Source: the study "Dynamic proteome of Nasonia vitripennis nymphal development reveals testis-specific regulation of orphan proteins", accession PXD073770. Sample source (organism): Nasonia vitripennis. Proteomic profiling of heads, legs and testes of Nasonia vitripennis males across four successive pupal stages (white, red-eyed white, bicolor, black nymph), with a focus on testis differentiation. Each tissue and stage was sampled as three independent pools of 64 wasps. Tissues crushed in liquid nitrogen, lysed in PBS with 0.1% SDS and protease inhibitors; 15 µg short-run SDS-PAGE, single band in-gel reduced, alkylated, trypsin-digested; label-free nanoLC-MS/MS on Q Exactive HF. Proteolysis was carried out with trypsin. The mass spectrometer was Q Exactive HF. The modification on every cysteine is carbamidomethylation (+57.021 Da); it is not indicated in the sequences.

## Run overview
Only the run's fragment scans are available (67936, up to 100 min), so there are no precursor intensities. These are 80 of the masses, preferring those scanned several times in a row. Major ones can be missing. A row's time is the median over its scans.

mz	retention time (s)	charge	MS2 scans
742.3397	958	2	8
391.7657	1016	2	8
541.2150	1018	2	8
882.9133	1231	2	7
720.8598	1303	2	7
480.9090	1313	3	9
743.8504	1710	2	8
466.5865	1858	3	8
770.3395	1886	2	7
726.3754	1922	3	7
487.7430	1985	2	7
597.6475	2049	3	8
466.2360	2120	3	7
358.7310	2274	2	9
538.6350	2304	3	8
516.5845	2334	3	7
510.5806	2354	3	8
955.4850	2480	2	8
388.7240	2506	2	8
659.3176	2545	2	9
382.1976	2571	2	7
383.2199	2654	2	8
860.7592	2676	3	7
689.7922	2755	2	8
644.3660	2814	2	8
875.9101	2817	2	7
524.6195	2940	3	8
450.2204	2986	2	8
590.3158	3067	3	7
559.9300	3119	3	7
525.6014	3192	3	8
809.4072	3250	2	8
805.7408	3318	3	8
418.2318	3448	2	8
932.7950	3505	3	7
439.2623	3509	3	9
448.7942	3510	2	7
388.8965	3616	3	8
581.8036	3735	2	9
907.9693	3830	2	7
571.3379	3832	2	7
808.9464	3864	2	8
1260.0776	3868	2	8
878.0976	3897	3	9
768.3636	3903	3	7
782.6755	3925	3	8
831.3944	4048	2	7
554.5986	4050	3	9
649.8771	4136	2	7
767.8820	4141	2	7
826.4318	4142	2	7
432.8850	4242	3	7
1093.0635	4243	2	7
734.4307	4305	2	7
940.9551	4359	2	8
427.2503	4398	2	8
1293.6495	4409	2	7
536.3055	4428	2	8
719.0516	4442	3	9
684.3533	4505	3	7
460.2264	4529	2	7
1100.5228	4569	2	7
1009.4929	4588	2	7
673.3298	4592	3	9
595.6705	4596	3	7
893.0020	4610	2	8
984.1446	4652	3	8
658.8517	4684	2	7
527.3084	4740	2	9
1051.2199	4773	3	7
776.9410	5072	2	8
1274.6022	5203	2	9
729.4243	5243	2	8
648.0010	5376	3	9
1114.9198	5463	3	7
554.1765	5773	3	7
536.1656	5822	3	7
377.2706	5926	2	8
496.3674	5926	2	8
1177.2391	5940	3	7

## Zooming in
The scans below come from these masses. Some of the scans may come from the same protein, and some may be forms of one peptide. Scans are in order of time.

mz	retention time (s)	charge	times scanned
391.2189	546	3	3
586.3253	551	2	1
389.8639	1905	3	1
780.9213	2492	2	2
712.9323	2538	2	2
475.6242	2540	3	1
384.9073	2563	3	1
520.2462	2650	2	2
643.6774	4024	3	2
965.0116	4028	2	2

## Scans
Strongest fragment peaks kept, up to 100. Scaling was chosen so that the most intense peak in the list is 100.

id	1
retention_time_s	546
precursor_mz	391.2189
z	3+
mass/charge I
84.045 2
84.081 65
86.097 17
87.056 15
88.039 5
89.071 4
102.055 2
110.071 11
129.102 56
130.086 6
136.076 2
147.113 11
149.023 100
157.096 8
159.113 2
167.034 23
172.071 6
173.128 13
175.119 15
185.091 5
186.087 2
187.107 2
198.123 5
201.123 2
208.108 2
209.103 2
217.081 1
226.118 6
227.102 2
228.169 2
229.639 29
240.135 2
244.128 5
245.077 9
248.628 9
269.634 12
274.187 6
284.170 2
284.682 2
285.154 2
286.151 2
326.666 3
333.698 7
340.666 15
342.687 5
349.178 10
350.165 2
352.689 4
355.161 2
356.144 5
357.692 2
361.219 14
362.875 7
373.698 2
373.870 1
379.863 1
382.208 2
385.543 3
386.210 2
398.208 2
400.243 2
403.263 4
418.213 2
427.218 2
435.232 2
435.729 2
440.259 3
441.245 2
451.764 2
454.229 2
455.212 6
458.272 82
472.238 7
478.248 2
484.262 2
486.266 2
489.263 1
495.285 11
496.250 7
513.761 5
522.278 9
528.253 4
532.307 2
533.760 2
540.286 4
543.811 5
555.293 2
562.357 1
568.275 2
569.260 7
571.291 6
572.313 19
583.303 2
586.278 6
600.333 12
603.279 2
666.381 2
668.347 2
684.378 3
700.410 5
Peptide candidates:
1. KDEVKNPSVR: confident
Peak annotations: 175.119 is y1+, 274.187 is y2+, 361.219 is y3+, 458.272 is y4+, 229.639 is y4++, 572.313 is y5+, 700.410 is y6+, 400.243 is y7++, 522.278 is y9++, 244.128 is b2+, 472.238 is b4+, 600.333 is b5+, 357.692 is b6++, 440.259 is y4-H2O+, 441.245 is y4-NH3+, 513.761 is y9-NH3++, 226.118 is b2-H2O+, 227.102 is b2-NH3+, 355.161 is b3-H2O+, 356.144 is b3-NH3+, 454.229 is b4-H2O+, 455.212 is b4-NH3+, 583.303 is b5-NH3+, 349.178 is b6-NH3++, 385.543 is parent-NH3+++, 84.045 is immonium E-H2O, 84.081 is immonium K-NH3, 87.056 is immonium N, 88.039 is immonium D, 102.055 is immonium E

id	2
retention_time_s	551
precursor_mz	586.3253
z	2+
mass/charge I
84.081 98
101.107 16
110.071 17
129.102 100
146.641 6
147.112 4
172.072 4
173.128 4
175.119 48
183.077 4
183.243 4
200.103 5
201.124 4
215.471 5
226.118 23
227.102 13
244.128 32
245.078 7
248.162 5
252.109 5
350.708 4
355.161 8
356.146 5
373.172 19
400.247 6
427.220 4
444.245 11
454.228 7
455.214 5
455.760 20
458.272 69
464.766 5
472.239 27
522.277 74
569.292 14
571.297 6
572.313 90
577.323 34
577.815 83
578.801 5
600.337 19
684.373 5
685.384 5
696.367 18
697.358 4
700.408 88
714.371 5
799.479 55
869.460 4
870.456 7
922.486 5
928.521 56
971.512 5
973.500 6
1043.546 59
Same neutral mass as scan 1, at another charge and at about the same time. Recurring here: scan 1's b4+, b5+, y1+, y4+, y5+, y6+, y7++ and y9++.
Peptide candidates:
1. KDEVKNPSVR: confident
Peak annotations: 175.119 is y1+, 458.272 is y4+, 572.313 is y5+, 700.408 is y6+, 350.708 is y6++, 799.479 is y7+, 400.247 is y7++, 928.521 is y8+, 464.766 is y8++, 1043.546 is y9+, 522.277 is y9++, 244.128 is b2+, 373.172 is b3+, 472.239 is b4+, 600.337 is b5+, 714.371 is b6+, 455.760 is y8-H2O++, 226.118 is b2-H2O+, 227.102 is b2-NH3+, 355.161 is b3-H2O+, 356.146 is b3-NH3+, 454.228 is b4-H2O+, 455.214 is b4-NH3+, 696.367 is b6-H2O+, 697.358 is b6-NH3+, 101.107 is a1+, 444.245 is a4+, 577.323 is parent-H2O++, 577.815 is parent-NH3++, 245.078 is internal-DE, 84.081 is immonium K-NH3

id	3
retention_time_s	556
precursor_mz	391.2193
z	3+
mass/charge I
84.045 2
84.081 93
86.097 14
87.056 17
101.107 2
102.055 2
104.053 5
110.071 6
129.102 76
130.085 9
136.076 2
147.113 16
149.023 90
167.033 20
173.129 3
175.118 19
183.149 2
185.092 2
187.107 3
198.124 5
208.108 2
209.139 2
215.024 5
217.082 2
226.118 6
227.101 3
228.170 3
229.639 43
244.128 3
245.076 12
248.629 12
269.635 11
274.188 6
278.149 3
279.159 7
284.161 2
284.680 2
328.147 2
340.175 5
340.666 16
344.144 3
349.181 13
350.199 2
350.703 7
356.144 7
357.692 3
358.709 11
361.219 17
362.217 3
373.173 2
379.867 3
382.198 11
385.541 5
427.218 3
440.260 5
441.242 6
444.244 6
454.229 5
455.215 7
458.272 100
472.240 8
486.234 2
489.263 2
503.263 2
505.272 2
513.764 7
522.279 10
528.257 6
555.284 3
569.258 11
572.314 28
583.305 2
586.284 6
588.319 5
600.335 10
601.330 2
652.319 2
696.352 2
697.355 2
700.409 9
The same neutral mass as scan 2, in a different charge state and at about the same time. Shared peaks include that scan's b3+, b4+, b5+, y1+, y4+, y5+, y6+ and y9++.
Peptide candidates:
1. KDEVKNPSVR: confident
Peak annotations: 175.118 is y1+, 274.188 is y2+, 361.219 is y3+, 458.272 is y4+, 229.639 is y4++, 572.314 is y5+, 700.409 is y6+, 522.279 is y9++, 244.128 is b2+, 373.173 is b3+, 472.240 is b4+, 600.335 is b5+, 357.692 is b6++, 440.260 is y4-H2O+, 441.242 is y4-NH3+, 555.284 is y5-NH3+, 278.149 is y5-NH3++, 513.764 is y9-NH3++, 226.118 is b2-H2O+, 227.101 is b2-NH3+, 356.144 is b3-NH3+, 454.229 is b4-H2O+, 455.215 is b4-NH3+, 583.305 is b5-NH3+, 697.355 is b6-NH3+, 349.181 is b6-NH3++, 101.107 is a1+, 444.244 is a4+, 385.541 is parent-NH3+++, 284.161 is internal-PSV, 344.144 is internal-DEV, 84.045 is immonium E-H2O, 84.081 is immonium K-NH3, 87.056 is immonium N, 102.055 is immonium E

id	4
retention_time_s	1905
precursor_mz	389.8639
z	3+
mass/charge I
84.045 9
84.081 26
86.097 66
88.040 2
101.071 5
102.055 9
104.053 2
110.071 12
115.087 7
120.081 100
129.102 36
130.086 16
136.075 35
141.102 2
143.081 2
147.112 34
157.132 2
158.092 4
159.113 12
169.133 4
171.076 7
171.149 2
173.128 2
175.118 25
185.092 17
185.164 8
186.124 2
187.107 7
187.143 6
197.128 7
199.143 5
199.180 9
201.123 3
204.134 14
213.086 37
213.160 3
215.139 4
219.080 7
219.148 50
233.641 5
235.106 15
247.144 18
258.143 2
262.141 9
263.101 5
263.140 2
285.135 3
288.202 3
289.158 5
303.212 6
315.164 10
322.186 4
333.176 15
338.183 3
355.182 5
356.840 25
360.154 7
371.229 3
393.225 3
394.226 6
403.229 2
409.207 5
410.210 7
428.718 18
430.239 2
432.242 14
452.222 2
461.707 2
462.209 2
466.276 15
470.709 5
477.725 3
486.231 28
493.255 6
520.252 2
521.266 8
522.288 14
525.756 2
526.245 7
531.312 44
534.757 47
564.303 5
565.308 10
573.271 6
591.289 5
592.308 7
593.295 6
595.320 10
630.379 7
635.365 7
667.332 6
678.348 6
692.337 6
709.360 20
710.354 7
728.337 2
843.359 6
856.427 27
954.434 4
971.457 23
Peptide candidates:
1. VPDFNEYRK: confident
Peak annotations: 147.112 is y1+, 303.212 is y2+, 466.276 is y3+, 233.641 is y3++, 595.320 is y4+, 709.360 is y5+, 355.182 is y5++, 856.427 is y6+, 428.718 is y6++, 971.457 is y7+, 486.231 is y7++, 534.757 is y8++, 356.840 is y8+++, 197.128 is b2+, 573.271 is b5+, 129.102 is y1-H2O+, 130.086 is y1-NH3+, 289.158 is y4-H2O++, 692.337 is y5-NH3+, 954.434 is y7-NH3+, 525.756 is y8-H2O++, 526.245 is y8-NH3++, 169.133 is a2+, 360.154 is internal-PDF, 84.045 is immonium E-H2O, 84.081 is immonium K-NH3, 88.040 is immonium D, 102.055 is immonium E, 120.081 is immonium F, 136.075 is immonium Y

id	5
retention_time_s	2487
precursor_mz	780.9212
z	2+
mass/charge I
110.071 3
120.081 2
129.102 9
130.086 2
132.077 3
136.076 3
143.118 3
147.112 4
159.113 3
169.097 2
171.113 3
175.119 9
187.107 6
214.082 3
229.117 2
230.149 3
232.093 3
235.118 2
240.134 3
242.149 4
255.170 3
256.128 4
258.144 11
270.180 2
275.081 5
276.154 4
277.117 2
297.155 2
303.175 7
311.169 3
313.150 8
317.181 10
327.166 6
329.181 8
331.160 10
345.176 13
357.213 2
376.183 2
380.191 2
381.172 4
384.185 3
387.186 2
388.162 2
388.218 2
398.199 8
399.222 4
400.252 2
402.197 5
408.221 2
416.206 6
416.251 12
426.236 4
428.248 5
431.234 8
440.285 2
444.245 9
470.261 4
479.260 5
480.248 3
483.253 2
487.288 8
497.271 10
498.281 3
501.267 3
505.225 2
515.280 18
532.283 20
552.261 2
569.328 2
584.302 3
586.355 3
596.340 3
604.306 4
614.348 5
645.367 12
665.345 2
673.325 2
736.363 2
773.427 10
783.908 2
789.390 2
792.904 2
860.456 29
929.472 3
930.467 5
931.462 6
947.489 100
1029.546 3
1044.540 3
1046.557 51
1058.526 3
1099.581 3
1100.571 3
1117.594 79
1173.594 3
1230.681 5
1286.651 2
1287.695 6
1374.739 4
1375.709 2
Peptide candidates:
1. VSSGIAVSSQITQQR: confident
Peak annotations: 175.119 is y1+, 303.175 is y2+, 431.234 is y3+, 532.283 is y4+, 645.367 is y5+, 773.427 is y6+, 860.456 is y7+, 947.489 is y8+, 1046.557 is y9+, 1117.594 is y10+, 1230.681 is y11+, 1287.695 is y12+, 1374.739 is y13+, 187.107 is b2+, 331.160 is b4+, 444.245 is b5+, 515.280 is b6+, 614.348 is b7+, 1029.546 is b11+, 929.472 is y8-H2O+, 930.467 is y8-NH3+, 1099.581 is y10-H2O+, 1100.571 is y10-NH3+, 169.097 is b2-H2O+, 256.128 is b3-H2O+, 313.150 is b4-H2O+, 426.236 is b5-H2O+, 497.271 is b6-H2O+, 596.340 is b7-H2O+, 159.113 is a2+, 416.251 is a5+, 487.288 is a6+, 586.355 is a7+, 143.118 is internal-GI-CO, 171.113 is internal-GI, 214.082 is internal-SSG-H2O, 232.093 is internal-SSG, 240.134 is internal-SGI-H2O, 242.149 is internal-QI, 258.144 is internal-SGI, 311.169 is internal-SQI-H2O, 329.181 is internal-SQI, 345.176 is internal-SSGI, 402.197 is internal-VSSQ

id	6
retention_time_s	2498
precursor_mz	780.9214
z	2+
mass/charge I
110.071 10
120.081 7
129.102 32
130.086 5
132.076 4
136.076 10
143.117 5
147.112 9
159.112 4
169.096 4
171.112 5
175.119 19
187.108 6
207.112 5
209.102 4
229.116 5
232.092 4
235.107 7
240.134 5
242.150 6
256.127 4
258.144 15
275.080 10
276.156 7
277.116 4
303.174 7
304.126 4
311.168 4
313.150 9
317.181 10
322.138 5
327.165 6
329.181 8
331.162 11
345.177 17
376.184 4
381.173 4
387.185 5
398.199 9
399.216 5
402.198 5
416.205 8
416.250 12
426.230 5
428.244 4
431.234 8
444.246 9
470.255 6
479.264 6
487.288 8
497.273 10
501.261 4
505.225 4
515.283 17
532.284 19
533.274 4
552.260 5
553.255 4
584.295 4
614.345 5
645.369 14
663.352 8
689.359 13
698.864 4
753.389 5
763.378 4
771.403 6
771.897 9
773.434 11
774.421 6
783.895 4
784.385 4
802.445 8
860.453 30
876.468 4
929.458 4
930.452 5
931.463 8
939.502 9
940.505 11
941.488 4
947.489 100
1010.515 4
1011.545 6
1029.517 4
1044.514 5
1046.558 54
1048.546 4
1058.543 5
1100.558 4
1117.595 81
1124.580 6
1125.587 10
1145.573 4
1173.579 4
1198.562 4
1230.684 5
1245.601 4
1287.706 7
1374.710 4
Same precursor as scan 5 and at about the same time. The peaks in common include that scan's y5+, y6+, y7+, y8+, y9+, y10+, y11+ and y12+.
Peptide candidates:
1. VSSGIAVSSQITQQR: confident
Peak annotations: 175.119 is y1+, 303.174 is y2+, 431.234 is y3+, 532.284 is y4+, 645.369 is y5+, 773.434 is y6+, 860.453 is y7+, 947.489 is y8+, 1046.558 is y9+, 1117.595 is y10+, 1230.684 is y11+, 1287.706 is y12+, 187.108 is b2+, 331.162 is b4+, 444.246 is b5+, 515.283 is b6+, 614.345 is b7+, 930.452 is y8-NH3+, 1029.517 is y9-NH3+, 1100.558 is y10-NH3+, 169.096 is b2-H2O+, 256.127 is b3-H2O+, 313.150 is b4-H2O+, 426.230 is b5-H2O+, 497.273 is b6-H2O+, 1011.545 is b11-H2O+, 159.112 is a2+, 416.250 is a5+, 487.288 is a6+, 143.117 is internal-GI-CO, 171.112 is internal-GI, 232.092 is internal-SSG, 240.134 is internal-SGI-H2O, 242.150 is internal-QI, 258.144 is internal-SGI, 329.181 is internal-SQI, 345.177 is internal-SSGI, 402.198 is internal-VSSQ
Probable second peptide in the scan: YASINAHLGIEQSR (2+), giving 235.107 is b2+, 322.138 is b3+, 689.359 is y6+, 802.445 is y7+, 939.502 is y8+, 1124.580 is y10+

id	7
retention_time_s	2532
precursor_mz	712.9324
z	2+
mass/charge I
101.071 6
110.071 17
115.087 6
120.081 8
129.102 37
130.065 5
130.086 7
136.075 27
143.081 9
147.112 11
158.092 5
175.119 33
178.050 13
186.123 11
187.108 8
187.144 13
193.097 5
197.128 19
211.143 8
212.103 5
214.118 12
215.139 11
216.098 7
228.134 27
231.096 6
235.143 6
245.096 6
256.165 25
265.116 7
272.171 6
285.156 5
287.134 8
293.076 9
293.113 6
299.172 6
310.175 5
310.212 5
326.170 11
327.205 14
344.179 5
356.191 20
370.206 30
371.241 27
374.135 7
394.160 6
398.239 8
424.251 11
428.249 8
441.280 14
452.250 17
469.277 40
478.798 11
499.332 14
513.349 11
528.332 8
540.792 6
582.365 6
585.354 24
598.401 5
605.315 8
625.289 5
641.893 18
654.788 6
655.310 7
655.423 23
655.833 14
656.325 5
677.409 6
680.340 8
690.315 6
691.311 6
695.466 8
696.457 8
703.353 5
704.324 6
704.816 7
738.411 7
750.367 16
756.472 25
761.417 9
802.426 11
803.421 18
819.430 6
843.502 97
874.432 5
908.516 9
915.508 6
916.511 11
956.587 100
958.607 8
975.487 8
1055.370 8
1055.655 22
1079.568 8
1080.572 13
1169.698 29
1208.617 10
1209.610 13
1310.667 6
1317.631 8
Peptide candidates:
1. AAINVISTGVKPVR: confident
Peak annotations: 175.119 is y1+, 371.241 is y3+, 499.332 is y4+, 598.401 is y5+, 655.423 is y6+, 756.472 is y7+, 843.502 is y8+, 956.587 is y9+, 478.798 is y9++, 1055.655 is y10+, 528.332 is y10++, 1169.698 is y11+, 585.354 is y11++, 641.893 is y12++, 677.409 is y13++, 143.081 is b2+, 256.165 is b3+, 370.206 is b4+, 469.277 is b5+, 582.365 is b6+, 158.092 is y1-NH3+, 452.250 is b5-NH3+, 908.516 is b10-H2O+, 115.087 is a2+, 441.280 is a5+, 186.123 is internal-NV-CO, 197.128 is internal-PV, 214.118 is internal-NV, 228.134 is internal-IN, 299.172 is internal-AIN, 327.205 is internal-INV, 398.239 is internal-AINV
Probable second peptide in the scan: ITEYLCEPLRK (2+), giving 147.112 is y1+, 215.139 is b2+, 344.179 is b3+, 513.349 is y4+, 802.426 is y6+, 915.508 is y7+

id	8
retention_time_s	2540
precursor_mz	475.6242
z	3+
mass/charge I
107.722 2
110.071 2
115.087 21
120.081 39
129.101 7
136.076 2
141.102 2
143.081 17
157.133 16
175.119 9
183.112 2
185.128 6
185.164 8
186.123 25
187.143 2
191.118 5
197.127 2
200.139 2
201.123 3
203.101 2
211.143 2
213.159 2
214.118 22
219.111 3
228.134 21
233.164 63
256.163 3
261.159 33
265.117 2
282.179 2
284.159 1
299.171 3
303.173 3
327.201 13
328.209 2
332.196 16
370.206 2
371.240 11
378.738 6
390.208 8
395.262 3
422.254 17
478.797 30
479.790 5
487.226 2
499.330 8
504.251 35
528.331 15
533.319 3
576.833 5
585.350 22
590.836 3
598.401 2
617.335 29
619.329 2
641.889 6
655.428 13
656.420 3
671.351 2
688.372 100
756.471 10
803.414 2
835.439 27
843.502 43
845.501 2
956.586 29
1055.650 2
Same neutral mass as scan 7, in a different charge state and at about the same time. Shared peaks include scan 7's y7+, y8+, y9+, y9++, y10+, y10++, y11++ and y12++.
Peptide candidates:
1. AAINVISTGVKPVR: confident
Peak annotations: 175.119 is y1+, 371.240 is y3+, 186.123 is y3++, 499.330 is y4+, 598.401 is y5+, 655.428 is y6+, 756.471 is y7+, 378.738 is y7++, 843.502 is y8+, 422.254 is y8++, 956.586 is y9+, 478.797 is y9++, 1055.650 is y10+, 528.331 is y10++, 585.350 is y11++, 641.889 is y12++, 143.081 is b2+, 256.163 is b3+, 370.206 is b4+, 576.833 is y11-NH3++, 115.087 is a2+, 299.171 is internal-AIN, 327.201 is internal-INV

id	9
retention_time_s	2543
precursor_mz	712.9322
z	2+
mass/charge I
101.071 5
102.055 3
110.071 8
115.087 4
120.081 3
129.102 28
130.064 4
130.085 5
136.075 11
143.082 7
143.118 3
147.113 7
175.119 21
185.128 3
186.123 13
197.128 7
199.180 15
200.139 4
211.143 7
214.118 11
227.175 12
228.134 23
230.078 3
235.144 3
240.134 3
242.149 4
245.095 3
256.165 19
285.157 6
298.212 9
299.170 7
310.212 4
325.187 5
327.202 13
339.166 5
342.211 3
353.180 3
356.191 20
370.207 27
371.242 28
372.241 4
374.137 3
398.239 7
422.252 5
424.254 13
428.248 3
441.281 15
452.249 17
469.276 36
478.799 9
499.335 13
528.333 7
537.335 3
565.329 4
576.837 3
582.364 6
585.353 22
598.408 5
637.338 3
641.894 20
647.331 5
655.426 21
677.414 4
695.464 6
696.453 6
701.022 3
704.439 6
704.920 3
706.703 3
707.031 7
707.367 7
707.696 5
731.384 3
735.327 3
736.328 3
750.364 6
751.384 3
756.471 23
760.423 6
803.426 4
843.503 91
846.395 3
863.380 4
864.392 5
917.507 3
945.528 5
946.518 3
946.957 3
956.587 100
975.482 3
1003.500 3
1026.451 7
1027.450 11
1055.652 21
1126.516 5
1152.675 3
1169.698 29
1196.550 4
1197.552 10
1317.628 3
Same precursor as scan 7 and at about the same time. Shared peaks include that scan's y9+, y9++, y10+, y10++, y11+, y11++, y12++ and y13++.
Peptide candidates:
1. AAINVISTGVKPVR: confident
Peak annotations: 175.119 is y1+, 371.242 is y3+, 499.335 is y4+, 598.408 is y5+, 655.426 is y6+, 756.471 is y7+, 843.503 is y8+, 422.252 is y8++, 956.587 is y9+, 478.799 is y9++, 1055.652 is y10+, 528.333 is y10++, 1169.698 is y11+, 585.353 is y11++, 641.894 is y12++, 677.414 is y13++, 143.082 is b2+, 256.165 is b3+, 370.207 is b4+, 469.276 is b5+, 582.364 is b6+, 1152.675 is y11-NH3+, 576.837 is y11-NH3++, 353.180 is b4-NH3+, 452.249 is b5-NH3+, 565.329 is b6-NH3+, 115.087 is a2+, 342.211 is a4+, 441.281 is a5+, 185.128 is internal-AI, 186.123 is internal-NV-CO, 197.128 is internal-PV, 200.139 is internal-IN-CO, 214.118 is internal-NV, 228.134 is internal-IN, 299.170 is internal-AIN, 327.202 is internal-INV, 398.239 is internal-AINV

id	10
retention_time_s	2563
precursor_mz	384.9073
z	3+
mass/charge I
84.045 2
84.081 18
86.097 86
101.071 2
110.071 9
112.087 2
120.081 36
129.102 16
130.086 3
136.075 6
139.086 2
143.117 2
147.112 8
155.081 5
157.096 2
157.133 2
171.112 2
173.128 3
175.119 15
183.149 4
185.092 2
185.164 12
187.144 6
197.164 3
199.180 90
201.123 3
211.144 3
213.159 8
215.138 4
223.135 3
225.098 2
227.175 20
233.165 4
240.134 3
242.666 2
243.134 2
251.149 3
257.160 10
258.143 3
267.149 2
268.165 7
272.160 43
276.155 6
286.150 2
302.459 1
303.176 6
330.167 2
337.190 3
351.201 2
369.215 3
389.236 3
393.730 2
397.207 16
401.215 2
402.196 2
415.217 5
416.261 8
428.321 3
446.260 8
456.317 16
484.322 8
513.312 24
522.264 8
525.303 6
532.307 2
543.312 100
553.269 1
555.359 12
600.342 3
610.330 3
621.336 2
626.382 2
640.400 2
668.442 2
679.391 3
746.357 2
Peptide candidates:
1. KITLPSPIQR: confident
Peak annotations: 175.119 is y1+, 303.176 is y2+, 416.261 is y3+, 513.312 is y4+, 257.160 is y4++, 600.342 is y5+, 456.317 is b4+, 640.400 is b6+, 286.150 is y2-NH3+, 679.391 is y6-H2O+, 428.321 is a4+, 84.045 is immonium Q-NH3, 84.081 is immonium K-NH3, 86.097 is immonium L/I, 101.071 is immonium Q, 112.087 is immonium R-NH3

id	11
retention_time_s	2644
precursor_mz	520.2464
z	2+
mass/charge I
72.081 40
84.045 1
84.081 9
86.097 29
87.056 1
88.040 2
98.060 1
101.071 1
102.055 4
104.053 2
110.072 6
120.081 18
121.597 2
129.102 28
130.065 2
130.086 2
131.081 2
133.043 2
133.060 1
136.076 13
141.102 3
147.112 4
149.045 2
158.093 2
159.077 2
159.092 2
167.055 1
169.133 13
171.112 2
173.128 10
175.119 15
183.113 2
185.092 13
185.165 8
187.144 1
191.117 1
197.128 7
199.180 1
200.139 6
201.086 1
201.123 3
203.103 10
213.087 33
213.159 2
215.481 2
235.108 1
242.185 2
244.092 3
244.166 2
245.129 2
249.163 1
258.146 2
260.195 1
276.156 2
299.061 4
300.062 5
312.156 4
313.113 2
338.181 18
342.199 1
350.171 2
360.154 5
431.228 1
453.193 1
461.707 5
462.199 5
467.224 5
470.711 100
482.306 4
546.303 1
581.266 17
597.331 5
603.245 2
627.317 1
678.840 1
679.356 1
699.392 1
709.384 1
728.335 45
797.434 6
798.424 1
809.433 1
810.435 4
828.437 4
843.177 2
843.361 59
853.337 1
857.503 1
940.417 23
Relative to scan 4, the neutral mass is about 128.09 Da lighter. Recurring here: that scan's b2+. Shifted by that mass: scan 4's y2+ to 175.119 (y1+ here), y3+ to 338.181 (y2+ here), y4+ to 467.224 (y3+ here), y5+ to 581.266 (y4+ here), y6+ to 728.335 (y5+ here).
Peptide candidates:
1. VPDFNEYR: confident
Peak annotations: 175.119 is y1+, 338.181 is y2+, 467.224 is y3+, 581.266 is y4+, 728.335 is y5+, 843.361 is y6+, 940.417 is y7+, 470.711 is y7++, 197.128 is b2+, 312.156 is b3+, 158.093 is y1-NH3+, 461.707 is y7-H2O++, 462.199 is y7-NH3++, 169.133 is a2+, 185.092 is internal-PD-CO, 213.087 is internal-PD, 244.092 is internal-NE, 360.154 is internal-PDF, 72.081 is immonium V, 84.045 is immonium E-H2O, 87.056 is immonium N, 88.040 is immonium D, 102.055 is immonium E, 120.081 is immonium F, 136.076 is immonium Y

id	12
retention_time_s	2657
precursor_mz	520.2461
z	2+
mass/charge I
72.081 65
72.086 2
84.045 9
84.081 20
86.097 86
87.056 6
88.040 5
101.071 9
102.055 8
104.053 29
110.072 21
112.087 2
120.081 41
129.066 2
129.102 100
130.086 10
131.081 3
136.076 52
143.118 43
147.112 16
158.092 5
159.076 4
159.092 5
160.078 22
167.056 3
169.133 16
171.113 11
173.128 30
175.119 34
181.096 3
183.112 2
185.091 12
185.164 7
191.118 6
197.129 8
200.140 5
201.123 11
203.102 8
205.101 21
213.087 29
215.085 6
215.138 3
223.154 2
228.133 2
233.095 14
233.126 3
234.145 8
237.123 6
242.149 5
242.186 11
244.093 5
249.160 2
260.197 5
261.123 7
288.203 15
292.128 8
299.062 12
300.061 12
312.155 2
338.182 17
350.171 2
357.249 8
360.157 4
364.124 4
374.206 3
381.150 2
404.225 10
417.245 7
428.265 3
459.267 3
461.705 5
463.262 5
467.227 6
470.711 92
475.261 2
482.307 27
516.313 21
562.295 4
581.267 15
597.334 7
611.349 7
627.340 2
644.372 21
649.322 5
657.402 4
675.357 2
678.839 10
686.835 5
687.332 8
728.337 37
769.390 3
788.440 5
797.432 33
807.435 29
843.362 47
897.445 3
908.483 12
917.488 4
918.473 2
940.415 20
Same precursor as scan 11 and at about the same time. Recurring here: that scan's y1+, y2+, y3+, y4+, y5+, y6+, y7+ and y7++.
Peptide candidates:
1. VPDFNEYR: confident
Peak annotations: 175.119 is y1+, 338.182 is y2+, 467.227 is y3+, 581.267 is y4+, 728.337 is y5+, 843.362 is y6+, 940.415 is y7+, 470.711 is y7++, 197.129 is b2+, 312.155 is b3+, 158.092 is y1-NH3+, 461.705 is y7-H2O++, 169.133 is a2+, 360.157 is internal-PDF, 72.081 is immonium V, 84.045 is immonium E-H2O, 87.056 is immonium N, 88.040 is immonium D, 102.055 is immonium E, 112.087 is immonium R-NH3, 120.081 is immonium F, 136.076 is immonium Y

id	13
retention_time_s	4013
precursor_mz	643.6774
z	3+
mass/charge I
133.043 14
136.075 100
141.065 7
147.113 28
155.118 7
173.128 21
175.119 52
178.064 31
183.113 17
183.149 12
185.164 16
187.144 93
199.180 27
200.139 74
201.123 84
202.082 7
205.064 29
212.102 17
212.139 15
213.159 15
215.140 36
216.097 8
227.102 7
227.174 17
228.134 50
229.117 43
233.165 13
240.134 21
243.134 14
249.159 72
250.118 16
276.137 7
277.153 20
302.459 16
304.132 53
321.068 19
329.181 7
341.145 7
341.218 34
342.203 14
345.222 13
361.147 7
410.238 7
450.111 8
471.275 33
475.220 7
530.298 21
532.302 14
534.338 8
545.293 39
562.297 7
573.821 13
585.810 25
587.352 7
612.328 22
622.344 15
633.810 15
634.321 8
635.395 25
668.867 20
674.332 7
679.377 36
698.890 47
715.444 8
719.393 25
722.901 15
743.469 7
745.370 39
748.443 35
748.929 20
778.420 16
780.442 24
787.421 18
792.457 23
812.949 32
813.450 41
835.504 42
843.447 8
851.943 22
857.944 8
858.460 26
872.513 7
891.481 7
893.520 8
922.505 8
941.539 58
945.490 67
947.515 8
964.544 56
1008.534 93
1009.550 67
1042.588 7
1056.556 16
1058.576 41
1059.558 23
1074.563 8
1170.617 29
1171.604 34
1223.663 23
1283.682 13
Peptide candidates:
1. TLNYTLSQDLHLNGAIR: confident
Peak annotations: 175.119 is y1+, 530.298 is y5+, 780.442 is y7+, 893.520 is y8+, 1223.663 is y11+, 612.328 is y11++, 668.867 is y12++, 719.393 is y13++, 857.944 is y15++, 215.140 is b2+, 329.181 is b3+, 475.220 is b4-NH3+, 187.144 is a2+, 136.075 is immonium Y
Probable second peptide in the scan: NLLSLAEPSVDK (2+), giving 147.113 is y1+, 228.134 is b2+, 341.218 is b3+, 545.293 is y5+, 674.332 is y6+, 745.370 is y7+, 945.490 is y9+, 1058.576 is y10+

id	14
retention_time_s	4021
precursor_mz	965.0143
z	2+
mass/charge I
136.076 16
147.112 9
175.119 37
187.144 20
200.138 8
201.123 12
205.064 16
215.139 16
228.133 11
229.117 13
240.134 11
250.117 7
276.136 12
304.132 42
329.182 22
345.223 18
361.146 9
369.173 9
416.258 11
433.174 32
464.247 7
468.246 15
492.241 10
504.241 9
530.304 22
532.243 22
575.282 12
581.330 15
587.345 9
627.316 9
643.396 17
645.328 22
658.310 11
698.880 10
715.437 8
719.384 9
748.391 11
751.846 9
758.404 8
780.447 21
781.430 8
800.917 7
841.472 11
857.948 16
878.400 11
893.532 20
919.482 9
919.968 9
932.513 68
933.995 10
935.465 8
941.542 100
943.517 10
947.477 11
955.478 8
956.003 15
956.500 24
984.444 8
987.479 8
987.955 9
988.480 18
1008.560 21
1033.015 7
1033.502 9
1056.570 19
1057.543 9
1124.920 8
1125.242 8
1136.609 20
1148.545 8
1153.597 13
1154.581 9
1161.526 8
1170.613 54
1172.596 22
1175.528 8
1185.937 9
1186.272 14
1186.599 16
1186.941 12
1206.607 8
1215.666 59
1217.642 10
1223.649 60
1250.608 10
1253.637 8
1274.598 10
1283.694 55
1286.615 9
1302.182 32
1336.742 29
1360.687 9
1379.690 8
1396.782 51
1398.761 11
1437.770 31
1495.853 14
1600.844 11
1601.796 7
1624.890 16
The same neutral mass as scan 13, in a different charge state and at about the same time. Recurring here: scan 13's b2+, b3+, y1+, y5+, y7+, y8+, y11+ and y15++.
Peptide candidates:
1. TLNYTLSQDLHLNGAIR: confident
Peak annotations: 175.119 is y1+, 416.258 is y4+, 530.304 is y5+, 643.396 is y6+, 780.447 is y7+, 893.532 is y8+, 1008.560 is y9+, 1136.609 is y10+, 1223.649 is y11+, 1336.742 is y12+, 1437.770 is y13+, 1600.844 is y14+, 800.917 is y14++, 857.948 is y15++, 215.139 is b2+, 329.182 is b3+, 492.241 is b4+, 575.282 is b5-H2O+, 187.144 is a2+, 464.247 is a4+, 956.003 is parent-H2O++, 956.500 is parent-NH3++, 136.076 is immonium Y
Probable second peptide in the scan: M[Oxidation]GVEVLINDPEKLEGIR (2+), giving 205.064 is b2+, 304.132 is b3+, 345.223 is y3+, 433.174 is b4+, 532.243 is b5+, 645.328 is b6+, 941.542 is y8+, 987.479 is b9+, 1056.570 is y9+, 1170.613 is y10+, 1283.694 is y11+, 1396.782 is y12+, 1495.853 is y13+, 1624.890 is y14+

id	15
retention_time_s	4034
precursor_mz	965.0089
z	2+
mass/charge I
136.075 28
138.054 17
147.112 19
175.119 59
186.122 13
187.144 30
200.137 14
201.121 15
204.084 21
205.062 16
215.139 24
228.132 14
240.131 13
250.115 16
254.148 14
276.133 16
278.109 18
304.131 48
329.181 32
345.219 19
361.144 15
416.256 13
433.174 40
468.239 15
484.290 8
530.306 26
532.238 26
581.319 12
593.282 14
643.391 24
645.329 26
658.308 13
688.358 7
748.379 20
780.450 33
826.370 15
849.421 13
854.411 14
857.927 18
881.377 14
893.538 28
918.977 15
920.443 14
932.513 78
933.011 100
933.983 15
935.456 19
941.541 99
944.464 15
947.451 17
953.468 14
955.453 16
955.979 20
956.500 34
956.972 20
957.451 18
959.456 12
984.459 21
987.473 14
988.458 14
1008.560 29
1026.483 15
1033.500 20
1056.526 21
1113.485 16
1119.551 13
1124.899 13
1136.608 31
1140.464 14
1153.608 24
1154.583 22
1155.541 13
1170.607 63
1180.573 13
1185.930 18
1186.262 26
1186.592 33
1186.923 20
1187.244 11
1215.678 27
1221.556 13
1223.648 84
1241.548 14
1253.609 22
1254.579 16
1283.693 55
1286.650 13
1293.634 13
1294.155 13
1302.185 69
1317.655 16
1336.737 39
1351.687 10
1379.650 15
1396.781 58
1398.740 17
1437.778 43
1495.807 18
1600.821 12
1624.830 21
Same neutral mass as scan 13, at another charge and at about the same time. Shared peaks include scan 13's b2+, b3+, y1+, y5+, y7+, y8+ and y11+.
Peptide candidates:
1. TLNYTLSQDLHLNGAIR: confident
Peak annotations: 175.119 is y1+, 416.256 is y4+, 530.306 is y5+, 643.391 is y6+, 780.450 is y7+, 893.538 is y8+, 1008.560 is y9+, 1136.608 is y10+, 1223.648 is y11+, 1336.737 is y12+, 1437.778 is y13+, 1600.821 is y14+, 215.139 is b2+, 329.181 is b3+, 593.282 is b5+, 1286.650 is b11+, 849.421 is y15-NH3++, 688.358 is b6-H2O+, 748.379 is b13-H2O++, 187.144 is a2+, 956.500 is parent-NH3++, 136.075 is immonium Y

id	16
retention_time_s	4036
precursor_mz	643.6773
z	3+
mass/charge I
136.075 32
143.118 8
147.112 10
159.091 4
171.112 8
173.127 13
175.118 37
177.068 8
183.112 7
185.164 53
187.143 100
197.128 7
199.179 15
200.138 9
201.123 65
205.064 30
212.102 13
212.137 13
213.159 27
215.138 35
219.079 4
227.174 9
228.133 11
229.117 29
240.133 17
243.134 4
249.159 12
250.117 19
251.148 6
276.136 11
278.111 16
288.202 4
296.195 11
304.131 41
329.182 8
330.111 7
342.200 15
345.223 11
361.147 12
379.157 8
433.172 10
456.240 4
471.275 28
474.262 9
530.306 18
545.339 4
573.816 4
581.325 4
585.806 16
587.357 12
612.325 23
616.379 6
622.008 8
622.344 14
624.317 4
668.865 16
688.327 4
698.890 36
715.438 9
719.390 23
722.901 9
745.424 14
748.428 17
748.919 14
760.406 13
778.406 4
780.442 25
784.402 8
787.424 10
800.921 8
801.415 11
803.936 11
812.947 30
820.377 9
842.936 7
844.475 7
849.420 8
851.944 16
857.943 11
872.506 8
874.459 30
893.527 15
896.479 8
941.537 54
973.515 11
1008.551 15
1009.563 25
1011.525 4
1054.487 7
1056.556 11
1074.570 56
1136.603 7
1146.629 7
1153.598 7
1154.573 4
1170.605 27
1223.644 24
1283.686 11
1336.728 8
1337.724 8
Same precursor as scan 13 and at about the same time. The peaks in common include that scan's y5+, y7+, y8+, y11+, y11++, y12++, y13++ and y15++.
Peptide candidates:
1. TLNYTLSQDLHLNGAIR: confident
Peak annotations: 175.118 is y1+, 288.202 is y2+, 530.306 is y5+, 780.442 is y7+, 893.527 is y8+, 1008.551 is y9+, 1136.603 is y10+, 1223.644 is y11+, 612.325 is y11++, 1336.728 is y12+, 668.865 is y12++, 719.390 is y13++, 800.921 is y14++, 857.943 is y15++, 215.138 is b2+, 329.182 is b3+, 849.420 is y15-NH3++, 197.128 is b2-H2O+, 187.143 is a2+, 361.147 is internal-NYT-H2O, 379.157 is internal-NYT, 136.075 is immonium Y, 801.415 is y14++ 13C, 1337.724 is y12+ 13C
Probable second peptide in the scan: M[Oxidation]GVEVLINDPEKLEGIR (3+), giving 205.064 is b2+, 304.131 is b3+, 345.223 is y3+, 433.172 is b4+, 474.262 is y4+, 715.438 is y6+, 941.537 is y8+, 1056.556 is y9+, 1170.605 is y10+, 1283.686 is y11+

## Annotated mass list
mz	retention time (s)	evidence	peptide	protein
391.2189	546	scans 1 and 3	KDEVKNPSVR	Cytochrome b-c1 complex subunit Rieske, mitochondrial (A0A7M6UG90)
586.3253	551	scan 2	KDEVKNPSVR	Cytochrome b-c1 complex subunit Rieske, mitochondrial (A0A7M6UG90)
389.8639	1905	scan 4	VPDFNEYRK	Cytochrome b-c1 complex subunit Rieske, mitochondrial (A0A7M6UG90)
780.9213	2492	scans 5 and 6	VSSGIAVSSQITQQR	Cytochrome b-c1 complex subunit Rieske, mitochondrial (A0A7M6UG90)
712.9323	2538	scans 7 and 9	AAINVISTGVKPVR	Cytochrome b-c1 complex subunit Rieske, mitochondrial (A0A7M6UG90)
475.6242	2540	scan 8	AAINVISTGVKPVR	Cytochrome b-c1 complex subunit Rieske, mitochondrial (A0A7M6UG90)
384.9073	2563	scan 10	KITLPSPIQR	Cytochrome b-c1 complex subunit Rieske, mitochondrial (A0A7M6UG90)
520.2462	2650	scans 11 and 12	VPDFNEYR	Cytochrome b-c1 complex subunit Rieske, mitochondrial (A0A7M6UG90)
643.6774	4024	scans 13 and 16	TLNYTLSQDLHLNGAIR	Cytochrome b-c1 complex subunit Rieske, mitochondrial (A0A7M6UG90)
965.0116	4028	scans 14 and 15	TLNYTLSQDLHLNGAIR	Cytochrome b-c1 complex subunit Rieske, mitochondrial (A0A7M6UG90)

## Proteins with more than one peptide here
- Scans 1, 2, 3, 4, 5, 6, 7, 8, 9, 10, 11, 12, 13, 14, 15 and 16: 7 peptides of Cytochrome b-c1 complex subunit Rieske, mitochondrial (100114128, A0A7M6UG90). These scans cover residues 16-29, 38-79 and 87-104 of its 275 residues.